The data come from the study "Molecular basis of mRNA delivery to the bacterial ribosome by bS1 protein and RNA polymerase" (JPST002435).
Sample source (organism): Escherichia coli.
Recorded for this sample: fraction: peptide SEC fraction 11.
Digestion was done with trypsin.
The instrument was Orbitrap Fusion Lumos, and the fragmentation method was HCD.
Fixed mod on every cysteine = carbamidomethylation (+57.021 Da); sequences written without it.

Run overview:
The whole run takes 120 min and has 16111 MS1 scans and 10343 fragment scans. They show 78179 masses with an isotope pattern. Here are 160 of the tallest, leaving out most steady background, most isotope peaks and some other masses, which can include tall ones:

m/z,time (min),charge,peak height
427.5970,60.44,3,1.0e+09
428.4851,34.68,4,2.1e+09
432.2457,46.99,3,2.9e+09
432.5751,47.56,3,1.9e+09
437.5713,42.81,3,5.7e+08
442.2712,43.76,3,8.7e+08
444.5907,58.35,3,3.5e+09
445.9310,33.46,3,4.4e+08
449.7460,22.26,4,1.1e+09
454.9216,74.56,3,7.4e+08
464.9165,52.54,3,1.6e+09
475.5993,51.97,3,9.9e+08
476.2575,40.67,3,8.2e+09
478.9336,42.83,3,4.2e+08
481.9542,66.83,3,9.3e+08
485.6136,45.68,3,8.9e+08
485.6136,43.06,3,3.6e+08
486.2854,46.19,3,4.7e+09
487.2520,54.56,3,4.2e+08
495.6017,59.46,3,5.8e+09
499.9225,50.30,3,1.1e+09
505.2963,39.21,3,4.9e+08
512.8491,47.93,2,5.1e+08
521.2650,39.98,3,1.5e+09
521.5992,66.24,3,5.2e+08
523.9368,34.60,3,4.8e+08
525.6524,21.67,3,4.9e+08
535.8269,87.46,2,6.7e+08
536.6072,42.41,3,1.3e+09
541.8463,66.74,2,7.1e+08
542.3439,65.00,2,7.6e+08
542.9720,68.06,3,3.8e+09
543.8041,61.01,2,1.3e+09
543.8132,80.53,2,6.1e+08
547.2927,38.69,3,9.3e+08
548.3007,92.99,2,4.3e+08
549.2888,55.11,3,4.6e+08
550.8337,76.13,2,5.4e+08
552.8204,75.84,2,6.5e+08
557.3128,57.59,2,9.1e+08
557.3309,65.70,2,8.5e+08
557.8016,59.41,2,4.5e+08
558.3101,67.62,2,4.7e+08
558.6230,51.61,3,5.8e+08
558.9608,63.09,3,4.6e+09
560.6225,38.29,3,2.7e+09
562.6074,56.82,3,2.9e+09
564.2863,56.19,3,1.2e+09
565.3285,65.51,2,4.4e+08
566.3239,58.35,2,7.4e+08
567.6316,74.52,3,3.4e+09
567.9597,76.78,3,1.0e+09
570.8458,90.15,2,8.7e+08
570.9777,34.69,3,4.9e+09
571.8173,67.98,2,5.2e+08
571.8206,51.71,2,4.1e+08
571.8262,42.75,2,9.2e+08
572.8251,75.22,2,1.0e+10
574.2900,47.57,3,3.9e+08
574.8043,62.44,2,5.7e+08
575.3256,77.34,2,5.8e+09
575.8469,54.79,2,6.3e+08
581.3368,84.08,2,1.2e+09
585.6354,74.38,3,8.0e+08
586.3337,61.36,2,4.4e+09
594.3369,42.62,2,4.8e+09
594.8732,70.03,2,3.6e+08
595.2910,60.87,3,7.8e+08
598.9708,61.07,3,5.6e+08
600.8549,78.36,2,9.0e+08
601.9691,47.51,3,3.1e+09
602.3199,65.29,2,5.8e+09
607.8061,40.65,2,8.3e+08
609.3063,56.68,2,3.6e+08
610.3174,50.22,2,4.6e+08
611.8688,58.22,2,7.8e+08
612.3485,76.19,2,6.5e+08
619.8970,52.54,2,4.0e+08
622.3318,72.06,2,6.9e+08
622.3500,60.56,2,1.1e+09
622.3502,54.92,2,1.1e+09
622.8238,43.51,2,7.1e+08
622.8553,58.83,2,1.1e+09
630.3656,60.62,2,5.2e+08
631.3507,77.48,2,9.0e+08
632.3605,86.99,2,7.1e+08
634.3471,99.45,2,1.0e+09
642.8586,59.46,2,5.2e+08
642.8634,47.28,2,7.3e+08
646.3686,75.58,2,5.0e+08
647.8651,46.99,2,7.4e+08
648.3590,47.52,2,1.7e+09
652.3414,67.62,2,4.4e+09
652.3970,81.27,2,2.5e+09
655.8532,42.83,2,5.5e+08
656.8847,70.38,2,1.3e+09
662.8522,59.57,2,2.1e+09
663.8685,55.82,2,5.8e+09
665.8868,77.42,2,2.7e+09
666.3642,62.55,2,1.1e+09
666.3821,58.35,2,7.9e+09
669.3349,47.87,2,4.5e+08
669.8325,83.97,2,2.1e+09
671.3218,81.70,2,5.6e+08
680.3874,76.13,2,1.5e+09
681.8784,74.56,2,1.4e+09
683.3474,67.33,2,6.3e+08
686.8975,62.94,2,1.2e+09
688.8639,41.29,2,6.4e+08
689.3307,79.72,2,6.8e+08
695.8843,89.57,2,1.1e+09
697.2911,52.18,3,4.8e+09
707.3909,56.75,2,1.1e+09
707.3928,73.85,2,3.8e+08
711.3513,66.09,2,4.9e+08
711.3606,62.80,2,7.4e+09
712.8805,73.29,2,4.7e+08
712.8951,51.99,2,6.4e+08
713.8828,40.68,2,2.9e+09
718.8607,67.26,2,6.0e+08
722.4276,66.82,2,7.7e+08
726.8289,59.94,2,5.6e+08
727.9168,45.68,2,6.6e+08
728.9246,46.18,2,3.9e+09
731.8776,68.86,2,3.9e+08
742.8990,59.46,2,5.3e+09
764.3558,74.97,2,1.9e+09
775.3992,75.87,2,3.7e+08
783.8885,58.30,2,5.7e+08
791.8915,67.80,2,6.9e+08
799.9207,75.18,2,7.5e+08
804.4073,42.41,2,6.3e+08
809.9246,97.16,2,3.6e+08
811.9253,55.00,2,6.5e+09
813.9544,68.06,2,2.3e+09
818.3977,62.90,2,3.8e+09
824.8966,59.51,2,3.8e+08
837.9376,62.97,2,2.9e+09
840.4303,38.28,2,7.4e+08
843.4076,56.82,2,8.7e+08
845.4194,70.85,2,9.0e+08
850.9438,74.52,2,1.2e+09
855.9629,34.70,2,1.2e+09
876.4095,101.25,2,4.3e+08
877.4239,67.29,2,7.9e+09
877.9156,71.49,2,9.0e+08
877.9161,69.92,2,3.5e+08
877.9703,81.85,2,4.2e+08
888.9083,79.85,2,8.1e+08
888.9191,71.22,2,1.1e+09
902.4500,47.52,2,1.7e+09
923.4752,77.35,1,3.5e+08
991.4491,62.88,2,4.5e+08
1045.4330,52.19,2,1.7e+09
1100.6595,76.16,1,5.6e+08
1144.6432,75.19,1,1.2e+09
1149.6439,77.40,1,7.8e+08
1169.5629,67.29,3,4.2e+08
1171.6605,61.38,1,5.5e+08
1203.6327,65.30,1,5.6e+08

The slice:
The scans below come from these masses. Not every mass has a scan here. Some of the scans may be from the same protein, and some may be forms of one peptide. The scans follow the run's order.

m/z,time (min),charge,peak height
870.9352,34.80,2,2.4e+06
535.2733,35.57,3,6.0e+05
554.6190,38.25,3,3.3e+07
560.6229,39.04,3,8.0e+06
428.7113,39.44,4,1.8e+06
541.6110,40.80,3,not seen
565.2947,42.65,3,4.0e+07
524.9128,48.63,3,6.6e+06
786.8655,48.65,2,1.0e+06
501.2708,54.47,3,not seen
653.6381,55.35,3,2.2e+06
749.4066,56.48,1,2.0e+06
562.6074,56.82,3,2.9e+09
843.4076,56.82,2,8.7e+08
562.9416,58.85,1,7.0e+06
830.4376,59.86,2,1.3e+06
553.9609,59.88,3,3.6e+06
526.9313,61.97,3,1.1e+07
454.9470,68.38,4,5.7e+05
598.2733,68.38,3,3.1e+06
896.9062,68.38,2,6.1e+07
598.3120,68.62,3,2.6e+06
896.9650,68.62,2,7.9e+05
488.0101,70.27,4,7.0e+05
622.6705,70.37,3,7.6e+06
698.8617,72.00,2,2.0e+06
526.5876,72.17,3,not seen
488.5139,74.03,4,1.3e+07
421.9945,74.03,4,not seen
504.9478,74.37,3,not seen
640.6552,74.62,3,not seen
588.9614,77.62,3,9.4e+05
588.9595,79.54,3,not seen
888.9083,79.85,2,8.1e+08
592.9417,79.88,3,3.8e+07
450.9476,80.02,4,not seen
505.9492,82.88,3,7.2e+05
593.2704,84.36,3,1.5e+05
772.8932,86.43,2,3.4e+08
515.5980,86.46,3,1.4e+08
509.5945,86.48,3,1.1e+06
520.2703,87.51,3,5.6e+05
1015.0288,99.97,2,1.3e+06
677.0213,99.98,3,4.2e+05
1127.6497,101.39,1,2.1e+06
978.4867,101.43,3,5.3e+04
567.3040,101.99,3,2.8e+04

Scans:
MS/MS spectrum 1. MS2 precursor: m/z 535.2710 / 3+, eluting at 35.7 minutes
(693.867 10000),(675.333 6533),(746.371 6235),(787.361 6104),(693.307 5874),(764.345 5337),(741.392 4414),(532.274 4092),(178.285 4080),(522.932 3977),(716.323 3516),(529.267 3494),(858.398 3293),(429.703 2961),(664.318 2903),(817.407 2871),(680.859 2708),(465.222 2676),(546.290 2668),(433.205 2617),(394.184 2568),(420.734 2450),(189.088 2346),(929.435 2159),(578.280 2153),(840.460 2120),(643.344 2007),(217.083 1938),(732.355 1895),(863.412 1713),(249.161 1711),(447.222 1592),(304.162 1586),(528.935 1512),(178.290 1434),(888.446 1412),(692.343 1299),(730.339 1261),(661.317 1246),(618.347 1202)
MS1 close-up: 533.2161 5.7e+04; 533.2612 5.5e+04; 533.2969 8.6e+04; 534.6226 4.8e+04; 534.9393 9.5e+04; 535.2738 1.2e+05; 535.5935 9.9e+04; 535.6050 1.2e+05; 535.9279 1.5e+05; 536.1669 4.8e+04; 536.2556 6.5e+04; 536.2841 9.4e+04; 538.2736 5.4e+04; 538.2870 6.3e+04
Proposed sequence: GGELRVEVADTNESK
Conf.: 90%
Protein: Ribosomal RNA large subunit methyltransferase M (rlmM, P0ADR7)
Annotated peaks:
  420.734 b8 2+
  529.267 precursor-H2O 3+
  578.280 y5
  680.859 y12 2+
  693.307 y6
  741.392 b7
  764.345 y7
  840.460 b8
  863.412 y8

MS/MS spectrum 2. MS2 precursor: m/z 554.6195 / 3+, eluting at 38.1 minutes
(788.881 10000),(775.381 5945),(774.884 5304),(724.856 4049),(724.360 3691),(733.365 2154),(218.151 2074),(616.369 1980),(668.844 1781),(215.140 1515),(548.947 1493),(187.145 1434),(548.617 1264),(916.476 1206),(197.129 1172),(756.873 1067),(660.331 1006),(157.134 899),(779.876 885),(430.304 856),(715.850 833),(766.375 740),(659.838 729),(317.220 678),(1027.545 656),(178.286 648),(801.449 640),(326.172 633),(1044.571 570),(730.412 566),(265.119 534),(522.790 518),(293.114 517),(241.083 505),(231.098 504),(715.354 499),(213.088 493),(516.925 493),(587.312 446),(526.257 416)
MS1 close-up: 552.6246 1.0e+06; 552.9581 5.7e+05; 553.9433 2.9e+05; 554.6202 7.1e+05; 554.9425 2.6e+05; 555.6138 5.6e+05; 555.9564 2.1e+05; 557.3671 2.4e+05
Proposed sequence: ITE[-18.0106]YEKDANGELVAK
Conf.: 75%
Close rivals: IT[-18.0106]EYEKDANGELVAK 5%; ITEYE[-18.0106]KDANGELVAK 5%
Localization is not certain.
Protein: DNA-directed RNA polymerase subunit beta' (rpoC, P0A8T8)
Annotated peaks, assuming the first:
  187.145 a2
  197.129 b2-H2O
  213.088 int TE[-18.0106]
  215.140 b2
  218.151 y2
  265.119 int YE-CO
  293.114 int YE
  317.220 y3
  326.172 b3
  430.304 y4
  516.925 y14 3+
  522.790 y10 2+
  548.617 precursor-H2O 3+
  548.947 precursor-NH3 3+
  587.312 y11 2+
  616.369 y6
  659.838 y12-H2O 2+
  660.331 y12-NH3 2+
  668.844 y12 2+
  715.354 y13-H2O 2+
  715.850 y13-NH3 2+
  724.360 y13 2+
  724.856 y13 2+ M+1
  730.412 y7
  766.375 y14-NH3 2+
  774.884 y14 2+
  775.381 y14 2+ M+1
  801.449 y8
  916.476 y9
  1027.545 y10-NH3
  1044.571 y10

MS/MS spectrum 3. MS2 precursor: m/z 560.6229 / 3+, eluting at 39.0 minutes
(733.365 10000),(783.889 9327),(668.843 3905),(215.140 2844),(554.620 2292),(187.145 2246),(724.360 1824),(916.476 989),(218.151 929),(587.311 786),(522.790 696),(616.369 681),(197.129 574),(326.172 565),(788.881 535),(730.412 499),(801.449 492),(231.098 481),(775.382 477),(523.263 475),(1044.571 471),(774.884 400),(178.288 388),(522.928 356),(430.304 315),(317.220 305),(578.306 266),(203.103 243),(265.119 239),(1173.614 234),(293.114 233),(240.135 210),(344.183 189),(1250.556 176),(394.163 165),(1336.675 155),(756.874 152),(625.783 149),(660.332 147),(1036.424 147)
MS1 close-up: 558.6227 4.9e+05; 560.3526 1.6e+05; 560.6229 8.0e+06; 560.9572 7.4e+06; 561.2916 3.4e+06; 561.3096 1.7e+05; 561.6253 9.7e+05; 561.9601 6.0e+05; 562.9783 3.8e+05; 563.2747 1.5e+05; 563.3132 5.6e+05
Proposed sequence: ITEYEKDANGELVAK
Conf.: 99%
Protein: DNA-directed RNA polymerase subunit beta' (rpoC, P0A8T8)
Annotated peaks:
  187.145 a2
  197.129 b2-H2O
  203.103 int TE-CO
  215.140 b2
  218.151 y2
  231.098 int TE
  265.119 int EY-CO
  293.114 int EY
  317.220 y3
  326.172 b3-H2O
  344.183 b3
  394.163 int TEY
  430.304 y4
  522.790 y10 2+
  522.928 y14 3+
  523.263 y14 3+ M+1
  554.620 precursor-H2O 3+
  578.306 y11-H2O 2+
  587.311 y11 2+
  616.369 y6
  625.783 b11 2+
  660.332 y12-NH3 2+
  668.843 y12 2+
  724.360 y13-H2O 2+
  730.412 y7
  733.365 y13 2+
  774.884 y14-H2O 2+
  775.382 y14-NH3 2+
  783.889 y14 2+
  801.449 y8
  916.476 y9
  1044.571 y10
  1173.614 y11
  1250.556 b11
  1336.675 y12

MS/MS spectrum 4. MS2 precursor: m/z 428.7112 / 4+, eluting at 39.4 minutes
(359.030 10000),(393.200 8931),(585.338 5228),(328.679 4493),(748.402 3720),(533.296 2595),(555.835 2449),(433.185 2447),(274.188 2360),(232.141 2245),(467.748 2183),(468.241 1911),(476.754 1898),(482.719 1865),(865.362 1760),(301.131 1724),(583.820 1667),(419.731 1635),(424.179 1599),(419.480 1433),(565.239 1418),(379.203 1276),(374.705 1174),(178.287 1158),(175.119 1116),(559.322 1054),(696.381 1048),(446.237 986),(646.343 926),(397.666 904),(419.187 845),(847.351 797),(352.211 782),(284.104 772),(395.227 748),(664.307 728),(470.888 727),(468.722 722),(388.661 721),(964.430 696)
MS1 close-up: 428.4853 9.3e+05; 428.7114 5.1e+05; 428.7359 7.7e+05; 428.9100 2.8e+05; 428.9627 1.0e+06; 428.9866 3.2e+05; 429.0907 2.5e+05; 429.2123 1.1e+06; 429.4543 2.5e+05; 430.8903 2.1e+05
Proposed sequence: YHPHGDSAVYDT[-18.0106]IVR
Conf.: 55%
Close rivals: YHPHGDSAVYD[-18.0106]TIVR 30%
Localization is not certain.
Protein: DNA gyrase subunit A (gyrA, P0AES4)
Annotated peaks, assuming the first:
  175.119 y1
  274.188 y2
  301.131 b2
  374.705 y6 2+
  388.661 b7-H2O 2+
  397.666 b7 2+
  424.179 b8-H2O 2+
  433.185 b8 2+
  482.719 b9 2+
  565.239 int PHGDSA
  585.338 y5
  748.402 y6
  847.351 b8-H2O
  865.362 b8
  964.430 b9

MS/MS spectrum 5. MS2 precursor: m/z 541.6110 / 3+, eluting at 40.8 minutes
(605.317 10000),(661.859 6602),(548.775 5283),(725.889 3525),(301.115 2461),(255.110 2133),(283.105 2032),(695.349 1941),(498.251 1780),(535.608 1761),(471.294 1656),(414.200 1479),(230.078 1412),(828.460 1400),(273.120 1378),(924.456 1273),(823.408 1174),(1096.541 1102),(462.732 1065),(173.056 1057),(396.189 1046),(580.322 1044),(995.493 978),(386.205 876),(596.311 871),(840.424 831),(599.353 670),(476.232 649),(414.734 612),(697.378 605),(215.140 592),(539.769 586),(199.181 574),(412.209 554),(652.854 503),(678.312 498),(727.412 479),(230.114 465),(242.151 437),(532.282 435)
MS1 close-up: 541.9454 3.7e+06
Proposed sequence: GDGAILTATQN[+0.9840]GYGKR
Conf.: 98%
Protein: DNA gyrase subunit A (gyrA, P0AES4)
Annotated peaks:
  173.056 b2
  215.140 int LT
  230.078 b3
  230.114 int TQ
  242.151 int GAI
  273.120 a4
  283.105 b4-H2O
  301.115 b4
  386.205 a5
  396.189 b5-H2O
  412.209 y7 2+
  414.200 b5
  462.732 y8 2+
  498.251 y9 2+
  535.608 precursor-H2O 3+
  539.769 y10-H2O 2+
  548.775 y10 2+
  580.322 y5
  596.311 y11-H2O 2+
  605.317 y11 2+
  652.854 y12-H2O 2+
  661.859 y12 2+
  695.349 y6
  697.378 y13 2+
  725.889 y14 2+
  823.408 y7
  924.456 y8
  995.493 y9
  1096.541 y10

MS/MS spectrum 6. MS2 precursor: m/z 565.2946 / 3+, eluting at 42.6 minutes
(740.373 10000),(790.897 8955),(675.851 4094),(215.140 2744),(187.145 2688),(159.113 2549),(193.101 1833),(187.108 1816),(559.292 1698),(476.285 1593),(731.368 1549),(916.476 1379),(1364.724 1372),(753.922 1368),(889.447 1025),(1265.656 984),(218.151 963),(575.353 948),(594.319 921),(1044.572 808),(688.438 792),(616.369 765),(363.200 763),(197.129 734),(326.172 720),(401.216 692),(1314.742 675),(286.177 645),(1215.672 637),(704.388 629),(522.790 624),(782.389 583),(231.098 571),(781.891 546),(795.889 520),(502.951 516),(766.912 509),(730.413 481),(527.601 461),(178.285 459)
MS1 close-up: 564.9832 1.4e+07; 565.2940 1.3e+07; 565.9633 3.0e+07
Relative to scan 3, the neutral mass is about 14.02 Da heavier. The peaks in common include that scan's b2, y2, y6, y7, y9, y10 and y10 2+. Shifted by that mass, divided by the ion's charge: scan 3's y11 2+ to 594.319, y12 2+ to 675.851, y13 2+ to 740.373, y14 2+ to 790.897, y14 3+ to 527.601.
Proposed sequence: ITEYE[+14.0157]KDANGELVAK
Conf.: 90%
Protein: DNA-directed RNA polymerase subunit beta' (rpoC, P0A8T8)
Annotated peaks:
  159.113 y3 2+
  187.145 a2
  197.129 b2-H2O
  215.140 b2
  218.151 y2
  231.098 int TE
  326.172 b3-H2O
  522.790 y10 2+
  527.601 y14 3+
  559.292 precursor-H2O 3+
  594.319 y11 2+
  616.369 y6
  675.851 y12 2+
  730.413 y7
  731.368 y13-H2O 2+
  740.373 y13 2+
  781.891 y14-H2O 2+
  782.389 y14-NH3 2+
  790.897 y14 2+
  916.476 y9
  1044.572 y10

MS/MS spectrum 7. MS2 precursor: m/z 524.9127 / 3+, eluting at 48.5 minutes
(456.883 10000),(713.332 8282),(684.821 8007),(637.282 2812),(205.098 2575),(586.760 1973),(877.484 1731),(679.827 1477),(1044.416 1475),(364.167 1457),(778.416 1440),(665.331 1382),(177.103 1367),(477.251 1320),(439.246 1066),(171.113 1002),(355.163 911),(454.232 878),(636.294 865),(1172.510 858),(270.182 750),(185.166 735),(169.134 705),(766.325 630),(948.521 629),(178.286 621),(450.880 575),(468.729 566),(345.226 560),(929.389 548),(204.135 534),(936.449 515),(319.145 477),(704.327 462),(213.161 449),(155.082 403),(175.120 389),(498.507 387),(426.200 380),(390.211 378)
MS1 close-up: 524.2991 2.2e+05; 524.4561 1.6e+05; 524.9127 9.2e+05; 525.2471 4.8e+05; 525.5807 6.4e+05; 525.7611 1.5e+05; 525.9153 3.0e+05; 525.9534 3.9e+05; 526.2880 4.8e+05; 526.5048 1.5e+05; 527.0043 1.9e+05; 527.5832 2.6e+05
Proposed sequence: FGPVKDYECLCGK
Conf.: 99%
Protein: DNA-directed RNA polymerase subunit beta' (rpoC, P0A8T8)
Annotated peaks:
  155.082 int GP
  177.103 a2
  204.135 y2
  205.098 b2
  319.145 y5 2+
  364.167 y3
  456.883 y11 3+
  468.729 b8 2+
  477.251 y4
  586.760 y9 2+
  636.294 y10 2+
  637.282 y5
  684.821 y11 2+
  704.327 y12-H2O 2+
  713.332 y12 2+
  766.325 y6
  929.389 y7
  936.449 b8
  1044.416 y8
  1172.510 y9

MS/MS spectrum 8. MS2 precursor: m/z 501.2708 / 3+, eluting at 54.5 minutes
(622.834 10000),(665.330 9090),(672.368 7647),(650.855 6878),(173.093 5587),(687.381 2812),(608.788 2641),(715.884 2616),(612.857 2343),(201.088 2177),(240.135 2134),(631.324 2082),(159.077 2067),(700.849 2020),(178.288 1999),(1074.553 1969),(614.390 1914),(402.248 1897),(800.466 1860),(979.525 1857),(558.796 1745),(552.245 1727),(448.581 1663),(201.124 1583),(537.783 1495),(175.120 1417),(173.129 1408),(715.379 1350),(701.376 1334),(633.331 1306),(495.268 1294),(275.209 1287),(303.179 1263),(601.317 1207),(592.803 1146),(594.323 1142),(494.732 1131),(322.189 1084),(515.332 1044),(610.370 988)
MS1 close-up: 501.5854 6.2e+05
Proposed sequence: ASVGIDDMVIPEKK
Conf.: 99%
Protein: DNA-directed RNA polymerase subunit beta' (rpoC, P0A8T8)
Annotated peaks:
  159.077 b2
  240.135 b3-H2O
  275.209 y2
  448.581 y12 3+
  495.268 precursor-H2O 3+
  537.783 y9 2+
  594.323 y10 2+
  614.390 y5
  622.834 y11 2+
  672.368 y12 2+
  715.884 y13 2+
  1074.553 y9

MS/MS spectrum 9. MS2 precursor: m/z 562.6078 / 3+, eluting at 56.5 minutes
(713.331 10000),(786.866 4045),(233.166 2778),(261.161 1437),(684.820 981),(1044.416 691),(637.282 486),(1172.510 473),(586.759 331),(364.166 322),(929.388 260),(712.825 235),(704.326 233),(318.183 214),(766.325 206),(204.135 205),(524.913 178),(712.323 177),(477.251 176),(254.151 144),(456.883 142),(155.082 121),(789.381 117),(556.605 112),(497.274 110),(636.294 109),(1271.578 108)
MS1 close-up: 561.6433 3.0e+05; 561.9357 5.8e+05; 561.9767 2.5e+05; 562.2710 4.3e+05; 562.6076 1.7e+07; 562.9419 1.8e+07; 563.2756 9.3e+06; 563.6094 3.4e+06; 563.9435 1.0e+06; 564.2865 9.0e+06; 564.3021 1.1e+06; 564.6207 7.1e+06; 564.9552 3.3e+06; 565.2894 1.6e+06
Against scan 7, this peptide measures about 113.09 Da heavier. Shared peaks include that scan's y7, y8, y9, y9 2+, y10 2+, y11 2+, y11 3+ and y12 2+. Moved by the same mass: scan 7's b2 to 318.183 (b3 here).
Proposed sequence: IFGPVKDYECLCGK
Conf.: 99%
Protein: DNA-directed RNA polymerase subunit beta' (rpoC, P0A8T8)
Annotated peaks:
  155.082 int GP
  204.135 y2
  233.166 a2
  254.151 int GPV
  261.161 b2
  318.183 b3
  364.166 y3
  456.883 y11 3+
  477.251 y4
  524.913 y13 3+
  556.605 precursor-H2O 3+
  586.759 y9 2+
  636.294 y10 2+
  637.282 y5
  684.820 y11 2+
  704.326 y12-H2O 2+
  713.331 y12 2+
  766.325 y6
  786.866 y13 2+
  929.388 y7
  1044.416 y8
  1172.510 y9
  1271.578 y10

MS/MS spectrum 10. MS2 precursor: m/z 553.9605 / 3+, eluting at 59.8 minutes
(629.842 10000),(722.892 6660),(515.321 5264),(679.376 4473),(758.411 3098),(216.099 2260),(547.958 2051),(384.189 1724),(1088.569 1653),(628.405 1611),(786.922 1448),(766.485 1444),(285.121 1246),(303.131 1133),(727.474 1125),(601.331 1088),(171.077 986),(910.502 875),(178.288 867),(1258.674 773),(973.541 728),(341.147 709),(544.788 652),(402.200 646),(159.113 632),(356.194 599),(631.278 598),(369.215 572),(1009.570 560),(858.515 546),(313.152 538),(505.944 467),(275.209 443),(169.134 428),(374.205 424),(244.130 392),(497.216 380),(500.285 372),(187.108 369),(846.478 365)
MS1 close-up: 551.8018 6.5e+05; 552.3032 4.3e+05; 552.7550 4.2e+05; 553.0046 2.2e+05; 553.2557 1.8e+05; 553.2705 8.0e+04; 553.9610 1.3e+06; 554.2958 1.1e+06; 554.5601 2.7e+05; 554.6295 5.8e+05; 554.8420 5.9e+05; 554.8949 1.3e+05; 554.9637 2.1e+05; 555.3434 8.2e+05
Proposed sequence: SGASVGIDDMVIPE[+14.0157]KK
Conf.: 85%
Protein: DNA-directed RNA polymerase subunit beta' (rpoC, P0A8T8)
Annotated peaks:
  159.113 int SV-CO
  187.108 int SV
  216.099 b3
  244.130 int SVG
  275.209 y2
  285.121 b4-H2O
  303.131 b4
  369.215 int PE[+14.0157]K
  374.205 a5
  384.189 b5-H2O
  402.200 b5
  505.944 y14 3+
  515.321 y4
  544.788 y9 2+
  547.958 precursor-H2O 3+
  601.331 y10 2+
  628.405 y5
  629.842 y11 2+
  679.376 y12 2+
  722.892 y13 2+
  727.474 y6
  758.411 y14 2+
  786.922 y15 2+
  858.515 y7
  973.541 y8
  1088.569 y9
  1258.674 y11

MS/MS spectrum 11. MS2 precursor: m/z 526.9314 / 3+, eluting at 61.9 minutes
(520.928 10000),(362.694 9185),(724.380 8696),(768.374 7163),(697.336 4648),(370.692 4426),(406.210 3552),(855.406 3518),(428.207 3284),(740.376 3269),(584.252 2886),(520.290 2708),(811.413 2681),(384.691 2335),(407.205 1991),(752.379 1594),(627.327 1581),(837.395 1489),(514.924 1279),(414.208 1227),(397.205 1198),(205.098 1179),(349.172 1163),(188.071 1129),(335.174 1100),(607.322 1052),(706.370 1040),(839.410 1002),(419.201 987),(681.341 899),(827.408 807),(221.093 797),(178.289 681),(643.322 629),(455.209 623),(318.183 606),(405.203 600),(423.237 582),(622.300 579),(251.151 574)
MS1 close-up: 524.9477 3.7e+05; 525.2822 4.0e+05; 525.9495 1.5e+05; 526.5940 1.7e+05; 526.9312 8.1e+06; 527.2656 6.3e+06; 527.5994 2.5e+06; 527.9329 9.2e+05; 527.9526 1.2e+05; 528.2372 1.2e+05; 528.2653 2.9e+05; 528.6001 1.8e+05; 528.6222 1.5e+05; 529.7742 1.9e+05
Proposed sequence: M[+15.9949]GHIELASPTAHIW
Conf.: 95%
Close rivals: MGH[+15.9949]IELASPTAHIW 5%
Localization is not certain.
Protein: DNA-directed RNA polymerase subunit beta' (rpoC, P0A8T8)
Annotated peaks, assuming the first:
  205.098 y1
  251.151 int HI
  318.183 y2
  349.172 b6 2+
  362.694 y6 2+
  384.691 b7 2+
  397.205 y7-H2O 2+
  406.210 y7 2+
  407.205 int PTAH
  419.201 b8-H2O 2+
  423.237 int TAHI
  428.207 b8 2+
  455.209 b4
  520.290 int PTAHI
  520.928 precursor-H2O 3+
  584.252 b5
  622.300 b12-H2O 2+
  627.327 y5
  697.336 b6
  706.370 y6-H2O
  724.380 y6
  740.376 a7
  768.374 b7
  811.413 y7
  827.408 a8
  837.395 b8-H2O
  855.406 b8

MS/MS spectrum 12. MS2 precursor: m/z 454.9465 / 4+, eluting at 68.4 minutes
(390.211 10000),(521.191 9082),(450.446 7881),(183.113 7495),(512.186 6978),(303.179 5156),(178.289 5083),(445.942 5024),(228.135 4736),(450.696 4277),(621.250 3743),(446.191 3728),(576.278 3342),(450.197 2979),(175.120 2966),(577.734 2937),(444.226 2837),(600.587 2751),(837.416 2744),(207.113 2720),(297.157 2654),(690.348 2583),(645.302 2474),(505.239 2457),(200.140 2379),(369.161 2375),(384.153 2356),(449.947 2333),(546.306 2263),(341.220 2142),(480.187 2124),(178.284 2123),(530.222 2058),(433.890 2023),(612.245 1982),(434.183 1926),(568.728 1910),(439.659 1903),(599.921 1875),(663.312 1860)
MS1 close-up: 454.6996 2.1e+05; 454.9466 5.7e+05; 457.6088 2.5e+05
Proposed sequence: QVSFNSIYMM[+15.9949]ADSGAR and an aluminium ion in place of three protons (+23.958 Da), position not fixed by the fragments
Conf.: 50%
Close rivals: QVSFNSIYM[+15.9949]MADSGAR + an aluminium ion in place of three protons (+23.958 Da) (site open) 35%
Localization is not certain.
Protein: DNA-directed RNA polymerase subunit beta' (rpoC, P0A8T8)
Annotated peaks, assuming the first:
  175.120 y1
  200.140 a2
  228.135 b2
  297.157 b3-H2O
  303.179 y3
  390.211 y4
  439.659 y8 2+
  444.226 b4-H2O
  450.446 precursor-H2O 4+
  450.696 precursor-H2O 4+ M+1
  512.186 y9-H2O 2+
  521.191 y9 2+
  568.728 y10-H2O 2+
  576.278 b5
  577.734 y10 2+
  612.245 y11-H2O 2+
  621.250 y11 2+
  645.302 b6-H2O
  663.312 b6

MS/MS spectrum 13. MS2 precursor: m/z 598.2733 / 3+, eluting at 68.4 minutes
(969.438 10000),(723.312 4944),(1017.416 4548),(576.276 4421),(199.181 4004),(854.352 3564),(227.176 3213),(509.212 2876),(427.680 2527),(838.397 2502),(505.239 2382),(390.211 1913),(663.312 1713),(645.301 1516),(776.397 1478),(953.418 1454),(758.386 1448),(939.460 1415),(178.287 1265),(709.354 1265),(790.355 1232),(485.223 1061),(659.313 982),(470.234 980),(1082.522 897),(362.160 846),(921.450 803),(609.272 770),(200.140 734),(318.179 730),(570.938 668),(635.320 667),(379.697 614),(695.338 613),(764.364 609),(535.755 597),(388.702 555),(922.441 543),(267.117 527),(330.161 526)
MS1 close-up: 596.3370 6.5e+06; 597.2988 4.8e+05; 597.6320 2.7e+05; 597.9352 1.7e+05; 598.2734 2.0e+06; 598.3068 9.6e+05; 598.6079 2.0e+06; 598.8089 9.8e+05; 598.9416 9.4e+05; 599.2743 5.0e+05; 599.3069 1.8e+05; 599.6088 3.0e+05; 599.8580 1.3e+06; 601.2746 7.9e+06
Proposed sequence: QVSFNSIYMM[+15.9949]ADSGAR
Conf.: 90%
Protein: DNA-directed RNA polymerase subunit beta' (rpoC, P0A8T8)
Annotated peaks:
  200.140 a2
  330.161 y7-CH4SO 2+
  362.160 y7 2+
  390.211 y4
  427.680 y8 2+
  505.239 y5
  509.212 y9 2+
  576.276 b5
  609.272 y11 2+
  635.320 a6
  645.301 b6-H2O
  659.313 y7-CH4SO
  663.312 b6
  723.312 y7
  758.386 b7-H2O
  776.397 b7
  790.355 y8-CH4SO
  854.352 y8
  921.450 b8-H2O
  922.441 b8-NH3
  939.460 b8
  953.418 y9-CH4SO
  1017.416 y9

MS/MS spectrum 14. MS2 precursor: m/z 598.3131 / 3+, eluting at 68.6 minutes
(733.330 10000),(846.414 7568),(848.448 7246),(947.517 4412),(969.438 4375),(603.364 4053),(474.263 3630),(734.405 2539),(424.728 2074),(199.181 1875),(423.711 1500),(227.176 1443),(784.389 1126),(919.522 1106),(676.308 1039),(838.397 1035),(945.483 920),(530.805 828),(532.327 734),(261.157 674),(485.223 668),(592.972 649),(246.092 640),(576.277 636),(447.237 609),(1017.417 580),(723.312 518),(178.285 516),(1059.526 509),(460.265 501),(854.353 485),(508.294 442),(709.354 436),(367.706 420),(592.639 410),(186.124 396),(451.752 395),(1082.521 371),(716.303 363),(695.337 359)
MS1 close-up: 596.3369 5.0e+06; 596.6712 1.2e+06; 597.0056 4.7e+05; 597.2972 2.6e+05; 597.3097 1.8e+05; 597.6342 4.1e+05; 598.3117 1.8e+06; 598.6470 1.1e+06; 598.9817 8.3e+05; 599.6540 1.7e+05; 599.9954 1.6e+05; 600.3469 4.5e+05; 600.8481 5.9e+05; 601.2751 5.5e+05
Proposed sequence: RVLYAMNVLGNDWNK
Conf.: 99%
Protein: DNA gyrase subunit A (gyrA, P0AES4)
Annotated peaks:
  246.092 int MN
  261.157 y2
  367.706 b6 2+
  423.711 y7 2+
  424.728 b7 2+
  447.237 y3
  474.263 b8 2+
  530.805 b9 2+
  532.327 b4
  592.639 precursor-NH3 3+
  592.972 precursor-NH3 3+ M+1
  603.364 b5
  676.308 y5
  716.303 y6-NH3
  733.330 y6
  734.405 b6
  846.414 y7
  848.448 b7
  919.522 a8
  945.483 y8
  947.517 b8
  1059.526 y9
Probable co-eluting peptide: QVSFNSIYMM[+15.9949]ADSGAR (3+), giving b5 576.277, y7 723.312, y8 854.353, y9 1017.417

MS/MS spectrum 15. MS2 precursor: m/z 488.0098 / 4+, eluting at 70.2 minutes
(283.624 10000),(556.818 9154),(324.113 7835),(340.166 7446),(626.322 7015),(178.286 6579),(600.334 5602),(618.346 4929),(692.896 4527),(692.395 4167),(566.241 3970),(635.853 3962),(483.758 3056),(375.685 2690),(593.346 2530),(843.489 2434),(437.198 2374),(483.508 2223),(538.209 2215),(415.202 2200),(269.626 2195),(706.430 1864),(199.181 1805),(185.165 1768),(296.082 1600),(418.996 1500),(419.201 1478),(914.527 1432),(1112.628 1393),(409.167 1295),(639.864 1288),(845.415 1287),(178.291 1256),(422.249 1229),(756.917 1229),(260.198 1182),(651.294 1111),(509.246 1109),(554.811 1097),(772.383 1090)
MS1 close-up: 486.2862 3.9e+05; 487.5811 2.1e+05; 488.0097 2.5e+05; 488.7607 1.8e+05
Proposed sequence: no confident match

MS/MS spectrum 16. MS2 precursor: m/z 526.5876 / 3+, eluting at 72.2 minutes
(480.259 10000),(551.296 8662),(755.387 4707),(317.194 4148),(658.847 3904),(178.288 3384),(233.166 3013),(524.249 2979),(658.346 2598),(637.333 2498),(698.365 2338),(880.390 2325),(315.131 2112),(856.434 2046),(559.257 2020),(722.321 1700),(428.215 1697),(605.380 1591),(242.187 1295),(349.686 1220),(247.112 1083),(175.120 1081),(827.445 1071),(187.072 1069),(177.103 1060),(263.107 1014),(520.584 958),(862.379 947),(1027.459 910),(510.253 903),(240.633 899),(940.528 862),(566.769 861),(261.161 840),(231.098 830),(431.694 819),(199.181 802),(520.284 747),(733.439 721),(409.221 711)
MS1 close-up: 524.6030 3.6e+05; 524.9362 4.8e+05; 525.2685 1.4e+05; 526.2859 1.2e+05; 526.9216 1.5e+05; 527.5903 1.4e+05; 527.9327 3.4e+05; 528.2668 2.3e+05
Proposed sequence: ADQIMYTGFAYAAR
Conf.: 99%
Protein: DNA-directed RNA polymerase subunit beta' (rpoC, P0A8T8)
Annotated peaks:
  175.120 y1
  187.072 b2
  240.633 y4 2+
  315.131 b3
  317.194 y3
  349.686 y6 2+
  428.215 b4
  480.259 y4
  510.253 y9 2+
  520.584 precursor-H2O 3+
  551.296 y5
  559.257 b5
  566.769 y10-H2O 2+
  698.365 y6
  722.321 b6
  755.387 y7
  856.434 y8
  862.379 b8-H2O
  880.390 b8
  1027.459 b9

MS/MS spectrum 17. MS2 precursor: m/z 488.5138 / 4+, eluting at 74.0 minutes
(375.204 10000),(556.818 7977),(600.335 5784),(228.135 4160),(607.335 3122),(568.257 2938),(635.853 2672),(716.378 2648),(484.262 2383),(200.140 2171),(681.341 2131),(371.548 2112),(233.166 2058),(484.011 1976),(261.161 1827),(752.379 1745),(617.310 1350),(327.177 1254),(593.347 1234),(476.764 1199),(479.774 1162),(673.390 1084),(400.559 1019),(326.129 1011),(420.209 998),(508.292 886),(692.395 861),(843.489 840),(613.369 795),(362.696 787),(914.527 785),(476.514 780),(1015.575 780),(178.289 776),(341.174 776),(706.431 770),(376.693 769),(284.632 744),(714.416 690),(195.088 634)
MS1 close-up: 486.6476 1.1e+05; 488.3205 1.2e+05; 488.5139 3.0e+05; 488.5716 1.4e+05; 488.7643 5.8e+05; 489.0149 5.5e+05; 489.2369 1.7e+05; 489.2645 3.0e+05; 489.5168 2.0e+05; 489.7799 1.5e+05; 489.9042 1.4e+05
Proposed sequence: MGHIELASPTAHIWFLK
Conf.: 99%
Protein: DNA-directed RNA polymerase subunit beta' (rpoC, P0A8T8)
Annotated peaks:
  195.088 int GH
  233.166 int FL-CO
  261.161 int FL
  284.632 b5 2+
  326.129 b3
  341.174 b6 2+
  371.548 y9 3+
  376.693 b7 2+
  400.559 y10 3+
  420.209 b8 2+
  484.011 precursor-H2O 4+
  484.262 precursor-NH3 4+
  508.292 y8 2+
  556.818 y9 2+
  568.257 b5
  593.347 y4
  600.335 y10 2+
  607.335 y16 3+
  635.853 y11 2+
  681.341 b6
  692.395 y12 2+
  706.431 y5
  752.379 b7
  843.489 y6
  914.527 y7
  1015.575 y8

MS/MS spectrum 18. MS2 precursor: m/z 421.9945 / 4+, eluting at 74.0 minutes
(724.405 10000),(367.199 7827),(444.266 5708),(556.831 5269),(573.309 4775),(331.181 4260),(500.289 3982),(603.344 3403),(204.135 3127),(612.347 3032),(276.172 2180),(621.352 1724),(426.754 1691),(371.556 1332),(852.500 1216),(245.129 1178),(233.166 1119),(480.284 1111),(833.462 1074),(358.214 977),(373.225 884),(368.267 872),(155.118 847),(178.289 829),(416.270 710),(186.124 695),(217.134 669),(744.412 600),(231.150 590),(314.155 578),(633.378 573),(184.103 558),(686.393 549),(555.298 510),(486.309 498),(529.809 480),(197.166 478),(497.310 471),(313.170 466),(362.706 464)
Proposed sequence: KMALELFKPFIYGK
Conf.: 99%
Protein: DNA-directed RNA polymerase subunit beta' (rpoC, P0A8T8)
Annotated peaks:
  184.103 y3 2+
  186.124 y2-H2O
  204.135 y2
  217.134 int PF-CO
  245.129 int PF
  276.172 int FK
  313.170 b3-H2O
  314.155 b3-NH3
  331.181 b3
  358.214 int PFI
  362.706 y6 2+
  367.199 y3
  371.556 y9 3+
  373.225 int FKP
  416.270 a4
  426.754 y7 2+
  444.266 b4
  480.284 y4
  486.309 int LFKP
  500.289 y8 2+
  529.809 b9 2+
  555.298 b5-H2O
  556.831 y9 2+
  573.309 b5
  603.344 b10 2+
  612.347 y10-H2O 2+
  621.352 y10 2+
  686.393 b6
  724.405 y6
  833.462 b7
  852.500 y7

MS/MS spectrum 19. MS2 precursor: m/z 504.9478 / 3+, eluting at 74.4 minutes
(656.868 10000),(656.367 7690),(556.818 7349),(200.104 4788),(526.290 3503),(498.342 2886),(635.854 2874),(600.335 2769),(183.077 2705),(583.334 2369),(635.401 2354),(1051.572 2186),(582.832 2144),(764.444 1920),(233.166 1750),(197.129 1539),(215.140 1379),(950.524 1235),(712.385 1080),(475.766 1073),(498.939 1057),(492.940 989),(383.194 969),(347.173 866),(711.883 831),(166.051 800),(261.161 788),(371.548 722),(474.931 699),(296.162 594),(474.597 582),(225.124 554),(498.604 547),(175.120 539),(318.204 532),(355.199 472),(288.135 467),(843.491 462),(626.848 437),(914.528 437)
Compared with scan 17, this peptide measures about 438.20 Da lighter. Shared peaks include scan 17's y6, y7, y9 2+, y10 2+ and y11 2+.
Proposed sequence: ELASPTAHIWFLK
Conf.: 90%
Protein: DNA-directed RNA polymerase subunit beta' (rpoC, P0A8T8)
Annotated peaks:
  215.140 a2
  225.124 b2-H2O
  296.162 b3-H2O
  383.194 b4-H2O
  498.939 precursor-H2O 3+
  556.818 y9 2+
  600.335 y10 2+
  626.848 y11-H2O 2+
  635.854 y11 2+
  843.491 y6
  914.528 y7

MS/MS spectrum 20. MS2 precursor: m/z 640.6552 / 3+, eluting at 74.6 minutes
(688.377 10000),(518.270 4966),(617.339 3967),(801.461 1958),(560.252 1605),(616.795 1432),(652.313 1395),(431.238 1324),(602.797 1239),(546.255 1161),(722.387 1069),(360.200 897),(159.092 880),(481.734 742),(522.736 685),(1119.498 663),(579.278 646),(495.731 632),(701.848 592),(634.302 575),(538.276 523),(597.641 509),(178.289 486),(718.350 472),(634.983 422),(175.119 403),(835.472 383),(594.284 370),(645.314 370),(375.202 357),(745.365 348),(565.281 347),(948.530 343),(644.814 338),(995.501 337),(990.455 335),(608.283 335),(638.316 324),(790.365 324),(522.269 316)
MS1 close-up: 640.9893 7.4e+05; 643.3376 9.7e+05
Proposed sequence: VSAVLMEQGQM[+15.9949]IWQQR
Conf.: 40%
Close rivals: VSAVLM[+15.9949]EQGQMIWQQR 20%
Localization is not certain.
Protein: Outer membrane protein assembly factor BamB (bamB, P77774), if the peptide is right
Annotated peaks, assuming the first:
  159.092 imm W
  175.119 y1
  431.238 y3
  634.983 precursor-NH3 3+

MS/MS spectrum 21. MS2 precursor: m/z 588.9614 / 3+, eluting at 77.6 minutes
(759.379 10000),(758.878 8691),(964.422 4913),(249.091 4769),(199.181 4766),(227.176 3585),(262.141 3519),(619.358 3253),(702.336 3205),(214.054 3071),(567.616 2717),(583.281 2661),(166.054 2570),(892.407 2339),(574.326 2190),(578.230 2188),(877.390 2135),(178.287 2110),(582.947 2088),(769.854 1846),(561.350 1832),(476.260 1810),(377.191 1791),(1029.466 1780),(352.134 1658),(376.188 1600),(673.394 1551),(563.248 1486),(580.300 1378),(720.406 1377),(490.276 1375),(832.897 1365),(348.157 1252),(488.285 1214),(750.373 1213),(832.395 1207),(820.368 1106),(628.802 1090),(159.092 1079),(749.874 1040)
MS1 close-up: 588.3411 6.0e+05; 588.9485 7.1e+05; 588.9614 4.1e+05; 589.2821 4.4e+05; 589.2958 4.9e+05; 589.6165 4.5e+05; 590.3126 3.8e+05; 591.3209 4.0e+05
Proposed sequence: LLEAFVQSGNKPEWM[+15.9949]
Conf.: 98%
Protein: DNA-directed RNA polymerase subunit beta' (rpoC, P0A8T8)
Annotated peaks:
  159.092 imm W
  166.054 y1
  199.181 a2
  227.176 b2
  348.157 int EAF
  352.134 y2
  574.326 b5
  578.230 y4
  583.281 precursor-NH3 3+
  673.394 b6
  769.854 y13 2+
  820.368 y6
  877.390 y7
  964.422 y8

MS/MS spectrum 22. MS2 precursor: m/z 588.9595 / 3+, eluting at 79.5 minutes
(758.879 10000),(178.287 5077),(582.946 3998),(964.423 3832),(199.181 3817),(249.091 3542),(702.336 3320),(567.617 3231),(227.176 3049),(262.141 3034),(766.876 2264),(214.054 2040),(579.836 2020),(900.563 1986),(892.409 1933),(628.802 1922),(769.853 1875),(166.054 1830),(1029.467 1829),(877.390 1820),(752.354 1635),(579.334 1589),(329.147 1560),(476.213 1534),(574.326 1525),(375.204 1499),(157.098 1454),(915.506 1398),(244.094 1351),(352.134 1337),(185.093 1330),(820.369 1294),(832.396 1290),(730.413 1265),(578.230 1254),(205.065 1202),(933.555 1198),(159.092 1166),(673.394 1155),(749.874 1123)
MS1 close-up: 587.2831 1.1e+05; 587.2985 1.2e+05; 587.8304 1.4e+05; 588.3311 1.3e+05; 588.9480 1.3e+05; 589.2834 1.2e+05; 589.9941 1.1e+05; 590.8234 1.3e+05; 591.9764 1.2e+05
Same precursor as scan 21, but 2 min later. The peaks in common include scan 21's b6, y1, y2, y4, y6, y7, y8 and y13 2+.
Proposed sequence: LLEAFVQSGNKPEWM[+15.9949]
Conf.: 98%
Protein: DNA-directed RNA polymerase subunit beta' (rpoC, P0A8T8)
Annotated peaks:
  159.092 imm W
  166.054 y1
  199.181 a2
  227.176 b2
  352.134 y2
  375.204 int FVQ
  574.326 b5
  578.230 y4
  673.394 b6
  769.853 y13 2+
  820.369 y6
  877.390 y7
  964.423 y8

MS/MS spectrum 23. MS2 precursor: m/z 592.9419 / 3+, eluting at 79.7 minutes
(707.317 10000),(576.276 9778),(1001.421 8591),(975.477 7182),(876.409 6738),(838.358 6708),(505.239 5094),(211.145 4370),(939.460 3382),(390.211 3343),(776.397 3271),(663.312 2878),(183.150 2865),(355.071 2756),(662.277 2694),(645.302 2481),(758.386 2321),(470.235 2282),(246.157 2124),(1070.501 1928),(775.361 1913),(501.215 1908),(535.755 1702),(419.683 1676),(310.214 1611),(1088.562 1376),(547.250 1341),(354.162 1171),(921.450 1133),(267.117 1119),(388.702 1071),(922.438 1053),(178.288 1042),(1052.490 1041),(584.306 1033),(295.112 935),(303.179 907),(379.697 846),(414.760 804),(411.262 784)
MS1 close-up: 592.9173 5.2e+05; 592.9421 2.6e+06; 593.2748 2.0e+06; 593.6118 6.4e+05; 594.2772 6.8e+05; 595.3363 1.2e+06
Against scan 13, the neutral mass is about 15.99 Da lighter. Recurring here: that scan's b5, b6, b7, b8, y4 and y5. Moved by the same mass, divided by the ion's charge: that scan's y7 to 707.317, y7 2+ to 354.162, y8 to 838.358, y8 2+ to 419.683, y9 to 1001.421.
Proposed sequence: QVSFNSIYMMADSGAR
Conf.: 99%
Protein: DNA-directed RNA polymerase subunit beta' (rpoC, P0A8T8)
Annotated peaks:
  246.157 y2
  267.117 int YM-CO
  295.112 int YM
  303.179 y3
  354.162 y7 2+
  390.211 y4
  419.683 y8 2+
  501.215 y9 2+
  505.239 y5
  576.276 b5
  645.302 b6-H2O
  663.312 b6
  707.317 y7
  758.386 b7-H2O
  776.397 b7
  838.358 y8
  921.450 b8-H2O
  922.438 b8-NH3
  939.460 b8
  1001.421 y9
  1052.490 b9-H2O
  1070.501 b9

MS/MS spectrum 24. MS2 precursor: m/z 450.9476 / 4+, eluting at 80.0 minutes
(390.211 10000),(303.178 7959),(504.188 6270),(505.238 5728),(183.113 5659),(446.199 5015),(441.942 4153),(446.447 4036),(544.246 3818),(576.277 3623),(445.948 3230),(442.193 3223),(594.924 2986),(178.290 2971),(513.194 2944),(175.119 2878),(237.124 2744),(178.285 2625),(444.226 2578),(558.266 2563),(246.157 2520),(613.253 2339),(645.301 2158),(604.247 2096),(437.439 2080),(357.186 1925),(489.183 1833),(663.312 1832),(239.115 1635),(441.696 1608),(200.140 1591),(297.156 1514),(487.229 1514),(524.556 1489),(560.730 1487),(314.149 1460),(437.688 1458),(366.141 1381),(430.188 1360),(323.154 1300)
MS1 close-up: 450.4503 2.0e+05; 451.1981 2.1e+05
Compared with scan 23, this peptide measures about 23.96 Da heavier. Shared peaks include scan 23's b5, b6, y2, y3 and y4. Moved by the same mass, divided by the ion's charge: that scan's y7 2+ to 366.141, y9 2+ to 513.194.
Proposed sequence: QVSFNSIYMMADSGAR with an aluminium ion in place of three protons (+23.958 Da); the site is not settled
Conf.: 90%
Protein: DNA-directed RNA polymerase subunit beta' (rpoC, P0A8T8)
Annotated peaks:
  175.119 y1
  200.140 a2
  246.157 y2
  297.156 b3-H2O
  303.178 y3
  366.141 y7 2+
  390.211 y4
  444.226 b4-H2O
  446.447 precursor-H2O 4+
  504.188 y9-H2O 2+
  513.194 y9 2+
  558.266 b5-H2O
  560.730 y10-H2O 2+
  576.277 b5
  604.247 y11-H2O 2+
  613.253 y11 2+
  645.301 b6-H2O
  663.312 b6

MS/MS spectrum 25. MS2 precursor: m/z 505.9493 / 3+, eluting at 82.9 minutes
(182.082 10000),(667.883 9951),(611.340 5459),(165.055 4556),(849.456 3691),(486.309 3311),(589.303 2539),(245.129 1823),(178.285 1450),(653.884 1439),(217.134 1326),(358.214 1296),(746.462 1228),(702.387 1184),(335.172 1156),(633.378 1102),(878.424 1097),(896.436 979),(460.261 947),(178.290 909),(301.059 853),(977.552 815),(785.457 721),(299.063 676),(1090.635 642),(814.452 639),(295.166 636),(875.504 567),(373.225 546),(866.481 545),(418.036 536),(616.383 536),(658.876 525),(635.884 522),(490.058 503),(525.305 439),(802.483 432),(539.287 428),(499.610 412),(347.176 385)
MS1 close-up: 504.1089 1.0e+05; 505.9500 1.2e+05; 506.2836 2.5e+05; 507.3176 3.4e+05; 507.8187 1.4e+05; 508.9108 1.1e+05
Proposed sequence: KM[+15.9949]ALELFKPFIY
Conf.: 99%
Protein: DNA-directed RNA polymerase subunit beta' (rpoC, P0A8T8)
Annotated peaks:
  182.082 y1
  217.134 int PF-CO
  245.129 int PF
  295.166 y2
  347.176 b3
  358.214 int PFI
  373.225 int FKP
  460.261 b4
  486.309 int LFKP
  525.305 b5-CH4SO
  539.287 y4
  589.303 b5
  611.340 b10 2+
  658.876 b11-H2O 2+
  667.883 b11 2+
  702.387 b6
  785.457 b7-CH4SO
  814.452 y6
  849.456 b7
  977.552 b8

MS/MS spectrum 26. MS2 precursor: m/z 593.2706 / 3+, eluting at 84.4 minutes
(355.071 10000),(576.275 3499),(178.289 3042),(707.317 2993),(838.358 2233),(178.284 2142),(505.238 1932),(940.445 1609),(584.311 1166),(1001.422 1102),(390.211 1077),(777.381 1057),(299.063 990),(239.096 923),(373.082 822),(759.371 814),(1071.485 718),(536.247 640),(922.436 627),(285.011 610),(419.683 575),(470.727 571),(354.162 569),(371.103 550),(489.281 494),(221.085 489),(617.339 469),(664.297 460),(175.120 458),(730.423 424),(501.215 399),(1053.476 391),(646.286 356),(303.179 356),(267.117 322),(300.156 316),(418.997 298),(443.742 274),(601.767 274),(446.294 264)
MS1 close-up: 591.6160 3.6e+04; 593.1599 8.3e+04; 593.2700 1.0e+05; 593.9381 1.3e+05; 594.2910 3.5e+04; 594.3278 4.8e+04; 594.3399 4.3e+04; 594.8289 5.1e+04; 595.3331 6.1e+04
Compared with scan 23, the neutral mass is about 0.99 Da heavier. The peaks in common include scan 23's y4, y5, y7, y7 2+, y8, y8 2+, y9 and y9 2+. Shifted by that mass: that scan's b6 to 664.297, b7 to 777.381, b8 to 940.445, b9 to 1071.485.
Proposed sequence: Q[+0.9840]VSFNSIYMMADSGAR
Conf.: 65%
Close rivals: QVSFN[+0.9840]SIYMMADSGAR 35%
Localization is not certain.
Protein: DNA-directed RNA polymerase subunit beta' (rpoC, P0A8T8)
Annotated peaks, assuming the first:
  175.120 y1
  303.179 y3
  354.162 y7 2+
  390.211 y4
  419.683 y8 2+
  501.215 y9 2+
  505.238 y5
  576.275 y6
  646.286 b6-H2O
  664.297 b6
  707.317 y7
  759.371 b7-H2O
  777.381 b7
  838.358 y8
  922.436 b8-H2O
  940.445 b8
  1001.422 y9
  1053.476 b9-H2O
  1071.485 b9

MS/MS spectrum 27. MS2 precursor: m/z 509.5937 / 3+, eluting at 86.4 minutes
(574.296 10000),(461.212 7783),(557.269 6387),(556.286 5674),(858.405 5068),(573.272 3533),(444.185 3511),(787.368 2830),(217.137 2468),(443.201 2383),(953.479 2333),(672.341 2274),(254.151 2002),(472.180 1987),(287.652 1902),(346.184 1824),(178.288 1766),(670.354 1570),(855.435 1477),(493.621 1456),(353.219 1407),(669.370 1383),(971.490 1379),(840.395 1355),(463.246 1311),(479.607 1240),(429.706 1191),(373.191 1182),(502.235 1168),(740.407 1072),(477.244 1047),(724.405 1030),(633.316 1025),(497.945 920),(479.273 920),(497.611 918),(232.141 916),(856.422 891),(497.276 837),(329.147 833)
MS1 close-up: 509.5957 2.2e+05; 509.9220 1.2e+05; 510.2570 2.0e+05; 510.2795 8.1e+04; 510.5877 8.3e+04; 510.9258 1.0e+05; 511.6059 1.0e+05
Proposed sequence: no peptide assigned

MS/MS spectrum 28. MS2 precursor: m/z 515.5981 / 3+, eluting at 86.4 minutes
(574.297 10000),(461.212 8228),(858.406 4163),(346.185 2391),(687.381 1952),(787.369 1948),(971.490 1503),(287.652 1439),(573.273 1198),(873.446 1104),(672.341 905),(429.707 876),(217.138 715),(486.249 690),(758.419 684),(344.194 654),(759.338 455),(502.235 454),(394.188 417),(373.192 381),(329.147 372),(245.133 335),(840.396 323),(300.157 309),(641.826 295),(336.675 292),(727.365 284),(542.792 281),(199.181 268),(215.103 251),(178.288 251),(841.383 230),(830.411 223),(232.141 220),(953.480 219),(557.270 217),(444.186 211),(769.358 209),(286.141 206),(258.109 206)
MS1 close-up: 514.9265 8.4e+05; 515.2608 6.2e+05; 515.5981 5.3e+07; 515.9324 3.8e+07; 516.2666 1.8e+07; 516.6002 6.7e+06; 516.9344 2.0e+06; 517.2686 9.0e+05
Proposed sequence: MLQEAVDALLDNGR
Conf.: 99%
Protein: DNA-directed RNA polymerase subunit beta' (rpoC, P0A8T8)
Annotated peaks:
  215.103 int VD
  217.138 a2
  232.141 y2
  245.133 b2
  258.109 int QE
  286.141 int AVD
  287.652 y5 2+
  300.157 int EAV
  329.147 int QEA
  344.194 y6 2+
  346.185 y3
  373.192 b3
  444.186 y4-NH3
  461.212 y4
  502.235 b4
  557.270 y5-NH3
  573.273 b5
  574.297 y5
  641.826 y12-H2O 2+
  672.341 b6
  687.381 y6
  758.419 y7
  769.358 b7-H2O
  787.369 b7
  830.411 a8
  840.396 b8-H2O
  841.383 b8-NH3
  858.406 b8
  873.446 y8
  953.480 b9-H2O
  971.490 b9

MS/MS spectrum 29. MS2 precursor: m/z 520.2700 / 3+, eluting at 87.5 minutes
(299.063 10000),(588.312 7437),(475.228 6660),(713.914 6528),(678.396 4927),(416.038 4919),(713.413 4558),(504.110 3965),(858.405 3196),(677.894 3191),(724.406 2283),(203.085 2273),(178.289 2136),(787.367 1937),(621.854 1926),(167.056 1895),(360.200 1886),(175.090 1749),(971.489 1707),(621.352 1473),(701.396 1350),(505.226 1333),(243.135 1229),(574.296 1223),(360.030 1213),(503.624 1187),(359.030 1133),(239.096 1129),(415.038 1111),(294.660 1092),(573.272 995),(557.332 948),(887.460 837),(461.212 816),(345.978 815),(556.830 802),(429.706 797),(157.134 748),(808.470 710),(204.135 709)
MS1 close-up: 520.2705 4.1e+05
Compared with scan 28, this peptide measures about 14.02 Da heavier. The peaks in common include that scan's b5, b7, b8 and b9. Shifted by that mass, divided by the ion's charge: scan 28's y3 to 360.200, y4 to 475.228, y5 to 588.312, y5 2+ to 294.660, y6 to 701.396.
Proposed sequence: MLQEAVDALLDNGR[+14.0157]
Conf.: 75%
Close rivals: MLQEAVDALLD[+14.0157]NGR 10%
Localization is not certain.
Protein: DNA-directed RNA polymerase subunit beta' (rpoC, P0A8T8)
Annotated peaks, assuming the first:
  294.660 y5 2+
  360.200 y3
  475.228 y4
  573.272 b5
  588.312 y5
  701.396 y6
  787.367 b7
  858.405 b8
  887.460 y8
  971.489 b9

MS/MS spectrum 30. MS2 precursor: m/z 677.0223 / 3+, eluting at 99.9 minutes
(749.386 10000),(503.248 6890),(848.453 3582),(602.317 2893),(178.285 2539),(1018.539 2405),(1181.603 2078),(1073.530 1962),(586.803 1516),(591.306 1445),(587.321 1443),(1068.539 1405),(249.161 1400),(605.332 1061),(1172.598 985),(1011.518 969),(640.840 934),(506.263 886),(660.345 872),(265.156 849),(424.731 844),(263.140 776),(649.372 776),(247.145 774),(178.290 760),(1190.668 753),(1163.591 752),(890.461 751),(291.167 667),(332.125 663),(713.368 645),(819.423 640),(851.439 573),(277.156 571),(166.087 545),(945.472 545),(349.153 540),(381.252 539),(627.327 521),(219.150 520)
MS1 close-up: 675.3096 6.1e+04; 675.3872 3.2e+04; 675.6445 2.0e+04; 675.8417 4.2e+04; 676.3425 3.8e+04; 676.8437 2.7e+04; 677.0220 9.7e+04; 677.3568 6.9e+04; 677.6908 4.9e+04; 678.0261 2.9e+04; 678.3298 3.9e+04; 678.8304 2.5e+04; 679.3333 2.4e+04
Proposed sequence: YIQTVWGLGYVFVPDGSK
Conf.: 99%
Protein: DNA-binding dual transcriptional regulator OmpR (ompR, P0AA18)
Annotated peaks:
  219.150 int VF-CO
  247.145 int VF
  249.161 a2
  263.140 int YV
  277.156 b2
  291.167 y3
  424.731 y8 2+
  503.248 y5
  506.263 b4
  587.321 b5-H2O
  602.317 y6
  605.332 b5
  749.386 y7
  848.453 y8
  1011.518 y9
  1018.539 b9
  1068.539 y10
  1163.591 b10-H2O
  1181.603 b10

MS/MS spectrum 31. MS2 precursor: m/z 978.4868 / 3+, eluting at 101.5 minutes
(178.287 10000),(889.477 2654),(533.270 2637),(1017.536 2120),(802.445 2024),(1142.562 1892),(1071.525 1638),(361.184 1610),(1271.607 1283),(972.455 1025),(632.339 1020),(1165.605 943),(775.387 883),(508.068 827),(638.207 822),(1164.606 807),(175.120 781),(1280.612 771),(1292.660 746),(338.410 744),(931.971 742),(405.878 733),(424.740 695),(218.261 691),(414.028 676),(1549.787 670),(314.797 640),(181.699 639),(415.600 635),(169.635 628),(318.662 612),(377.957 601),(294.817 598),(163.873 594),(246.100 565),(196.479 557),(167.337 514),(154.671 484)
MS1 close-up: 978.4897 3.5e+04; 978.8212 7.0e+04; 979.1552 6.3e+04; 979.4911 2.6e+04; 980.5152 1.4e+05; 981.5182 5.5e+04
Proposed sequence: EIISEAEAEVAEIQEQFQSGLVTAGER
Conf.: 99%
Protein: DNA-directed RNA polymerase subunit beta' (rpoC, P0A8T8)
Annotated peaks:
  175.120 y1
  361.184 y3
  533.270 y5
  632.339 y6
  775.387 y14 2+
  802.445 y8
  889.477 y9
  931.971 y17 2+
  972.455 b9
  1017.536 y10
  1071.525 b10
  1142.562 b11
  1164.606 y11
  1165.605 y11 M+1
  1271.607 b12
  1280.612 y24-H2O 2+
  1292.660 y12

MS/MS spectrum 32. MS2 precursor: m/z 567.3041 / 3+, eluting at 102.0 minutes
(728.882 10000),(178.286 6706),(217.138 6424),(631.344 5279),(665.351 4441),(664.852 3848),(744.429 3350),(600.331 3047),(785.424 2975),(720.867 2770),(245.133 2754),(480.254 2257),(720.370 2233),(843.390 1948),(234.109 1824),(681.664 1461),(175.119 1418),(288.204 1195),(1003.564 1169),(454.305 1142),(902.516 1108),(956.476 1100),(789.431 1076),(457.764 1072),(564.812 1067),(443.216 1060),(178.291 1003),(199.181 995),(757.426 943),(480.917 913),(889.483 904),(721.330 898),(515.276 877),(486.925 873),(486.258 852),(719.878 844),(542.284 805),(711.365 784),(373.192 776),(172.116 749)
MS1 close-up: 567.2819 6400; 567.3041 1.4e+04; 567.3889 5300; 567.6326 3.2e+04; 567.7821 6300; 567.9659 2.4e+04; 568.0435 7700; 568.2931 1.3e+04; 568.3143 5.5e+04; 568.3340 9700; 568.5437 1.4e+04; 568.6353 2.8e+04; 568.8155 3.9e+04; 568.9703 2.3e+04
Proposed sequence: E[+14.0157]EAVVWDILDEVIR
Conf.: 45%
Close rivals: EE[+14.0157]AVVWDILDEVIR 45%
Localization is not certain.
Protein: DNA-directed RNA polymerase subunit beta' (rpoC, P0A8T8)
Annotated peaks, assuming the first:
  175.119 y1
  288.204 y2
  443.216 b4
  542.284 b5
  631.344 y5
  744.429 y6
  843.390 b7
  956.476 b8

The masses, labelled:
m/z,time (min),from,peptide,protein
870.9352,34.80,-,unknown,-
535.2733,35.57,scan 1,GGELRVEVADTNESK,rlmM
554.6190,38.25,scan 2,ITE[-18.0106]YEKDANGELVAK (site uncertain),rpoC
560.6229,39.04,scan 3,ITEYEKDANGELVAK,rpoC
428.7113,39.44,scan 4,YHPHGDSAVYDT[-18.0106]IVR (site uncertain),gyrA
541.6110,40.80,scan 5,GDGAILTATQN[+0.9840]GYGKR,gyrA
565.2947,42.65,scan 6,ITEYE[+14.0157]KDANGELVAK,rpoC
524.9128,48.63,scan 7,FGPVKDYECLCGK,rpoC
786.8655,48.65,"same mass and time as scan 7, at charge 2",FGPVKDYECLCGK,rpoC
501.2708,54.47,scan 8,ASVGIDDMVIPEKK,rpoC
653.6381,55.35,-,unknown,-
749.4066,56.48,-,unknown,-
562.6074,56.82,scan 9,IFGPVKDYECLCGK,rpoC
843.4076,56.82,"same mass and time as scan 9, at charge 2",IFGPVKDYECLCGK,rpoC
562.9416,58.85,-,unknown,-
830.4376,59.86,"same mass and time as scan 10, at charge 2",SGASVGIDDMVIPE[+14.0157]KK,rpoC
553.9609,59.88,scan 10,SGASVGIDDMVIPE[+14.0157]KK,rpoC
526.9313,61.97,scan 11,M[+15.9949]GHIELASPTAHIW (site uncertain),rpoC
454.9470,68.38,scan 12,"QVSFNSIYMM[+15.9949]ADSGAR, carrying an aluminium ion in place of three protons (+23.958 Da) at an undetermined site (site uncertain)",rpoC
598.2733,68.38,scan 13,QVSFNSIYMM[+15.9949]ADSGAR,rpoC
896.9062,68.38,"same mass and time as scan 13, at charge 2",QVSFNSIYMM[+15.9949]ADSGAR,rpoC
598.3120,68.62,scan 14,RVLYAMNVLGNDWNK,gyrA
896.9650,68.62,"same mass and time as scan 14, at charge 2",RVLYAMNVLGNDWNK,gyrA
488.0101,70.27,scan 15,unknown,-
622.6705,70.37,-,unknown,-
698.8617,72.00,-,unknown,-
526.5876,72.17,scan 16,ADQIMYTGFAYAAR,rpoC
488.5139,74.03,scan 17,MGHIELASPTAHIWFLK,rpoC
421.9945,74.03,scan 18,KMALELFKPFIYGK,rpoC
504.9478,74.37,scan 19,ELASPTAHIWFLK,rpoC
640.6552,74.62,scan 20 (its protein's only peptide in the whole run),VSAVLMEQGQM[+15.9949]IWQQR (only a guess),"bamB, if the peptide is right (rests on one peptide)"
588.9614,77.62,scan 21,LLEAFVQSGNKPEWM[+15.9949],rpoC
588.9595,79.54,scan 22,LLEAFVQSGNKPEWM[+15.9949],rpoC
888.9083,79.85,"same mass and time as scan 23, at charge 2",QVSFNSIYMMADSGAR,rpoC
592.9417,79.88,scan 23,QVSFNSIYMMADSGAR,rpoC
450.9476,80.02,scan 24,QVSFNSIYMMADSGAR + an aluminium ion in place of three protons (+23.958 Da) (site open),rpoC
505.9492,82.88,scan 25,KM[+15.9949]ALELFKPFIY,rpoC
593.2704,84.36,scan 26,Q[+0.9840]VSFNSIYMMADSGAR (site uncertain),rpoC
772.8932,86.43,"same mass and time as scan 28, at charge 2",MLQEAVDALLDNGR,rpoC
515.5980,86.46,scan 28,MLQEAVDALLDNGR,rpoC
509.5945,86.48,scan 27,unknown,-
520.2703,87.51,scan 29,MLQEAVDALLDNGR[+14.0157] (site uncertain),rpoC
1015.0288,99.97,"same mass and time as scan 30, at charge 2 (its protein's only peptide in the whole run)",YIQTVWGLGYVFVPDGSK,ompR (rests on one peptide)
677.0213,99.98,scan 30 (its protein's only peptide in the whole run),YIQTVWGLGYVFVPDGSK,ompR (rests on one peptide)
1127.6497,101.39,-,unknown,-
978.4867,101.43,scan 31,EIISEAEAEVAEIQEQFQSGLVTAGER,rpoC
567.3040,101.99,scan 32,E[+14.0157]EAVVWDILDEVIR (site uncertain),rpoC

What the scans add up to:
- Scans 2, 3, 6, 7, 8, 9, 10, 11, 12, 13, 16, 17, 18, 19, 21, 22, 23, 24, 25, 26, 28, 29, 31 and 32: 16 peptides of DNA-directed RNA polymerase subunit beta' (rpoC, P0A8T8). These scans cover residues 61-74, 102-118, 223-237, 298-311, 371-384, 404-417, 552-566, 621-650, 652-678 and 716-731 of its 1407 residues.
- Scans 4, 5 and 14: 3 peptides of DNA gyrase subunit A (gyrA, P0AES4). These scans cover residues 47-61, 77-91 and 740-755 of its 875 residues.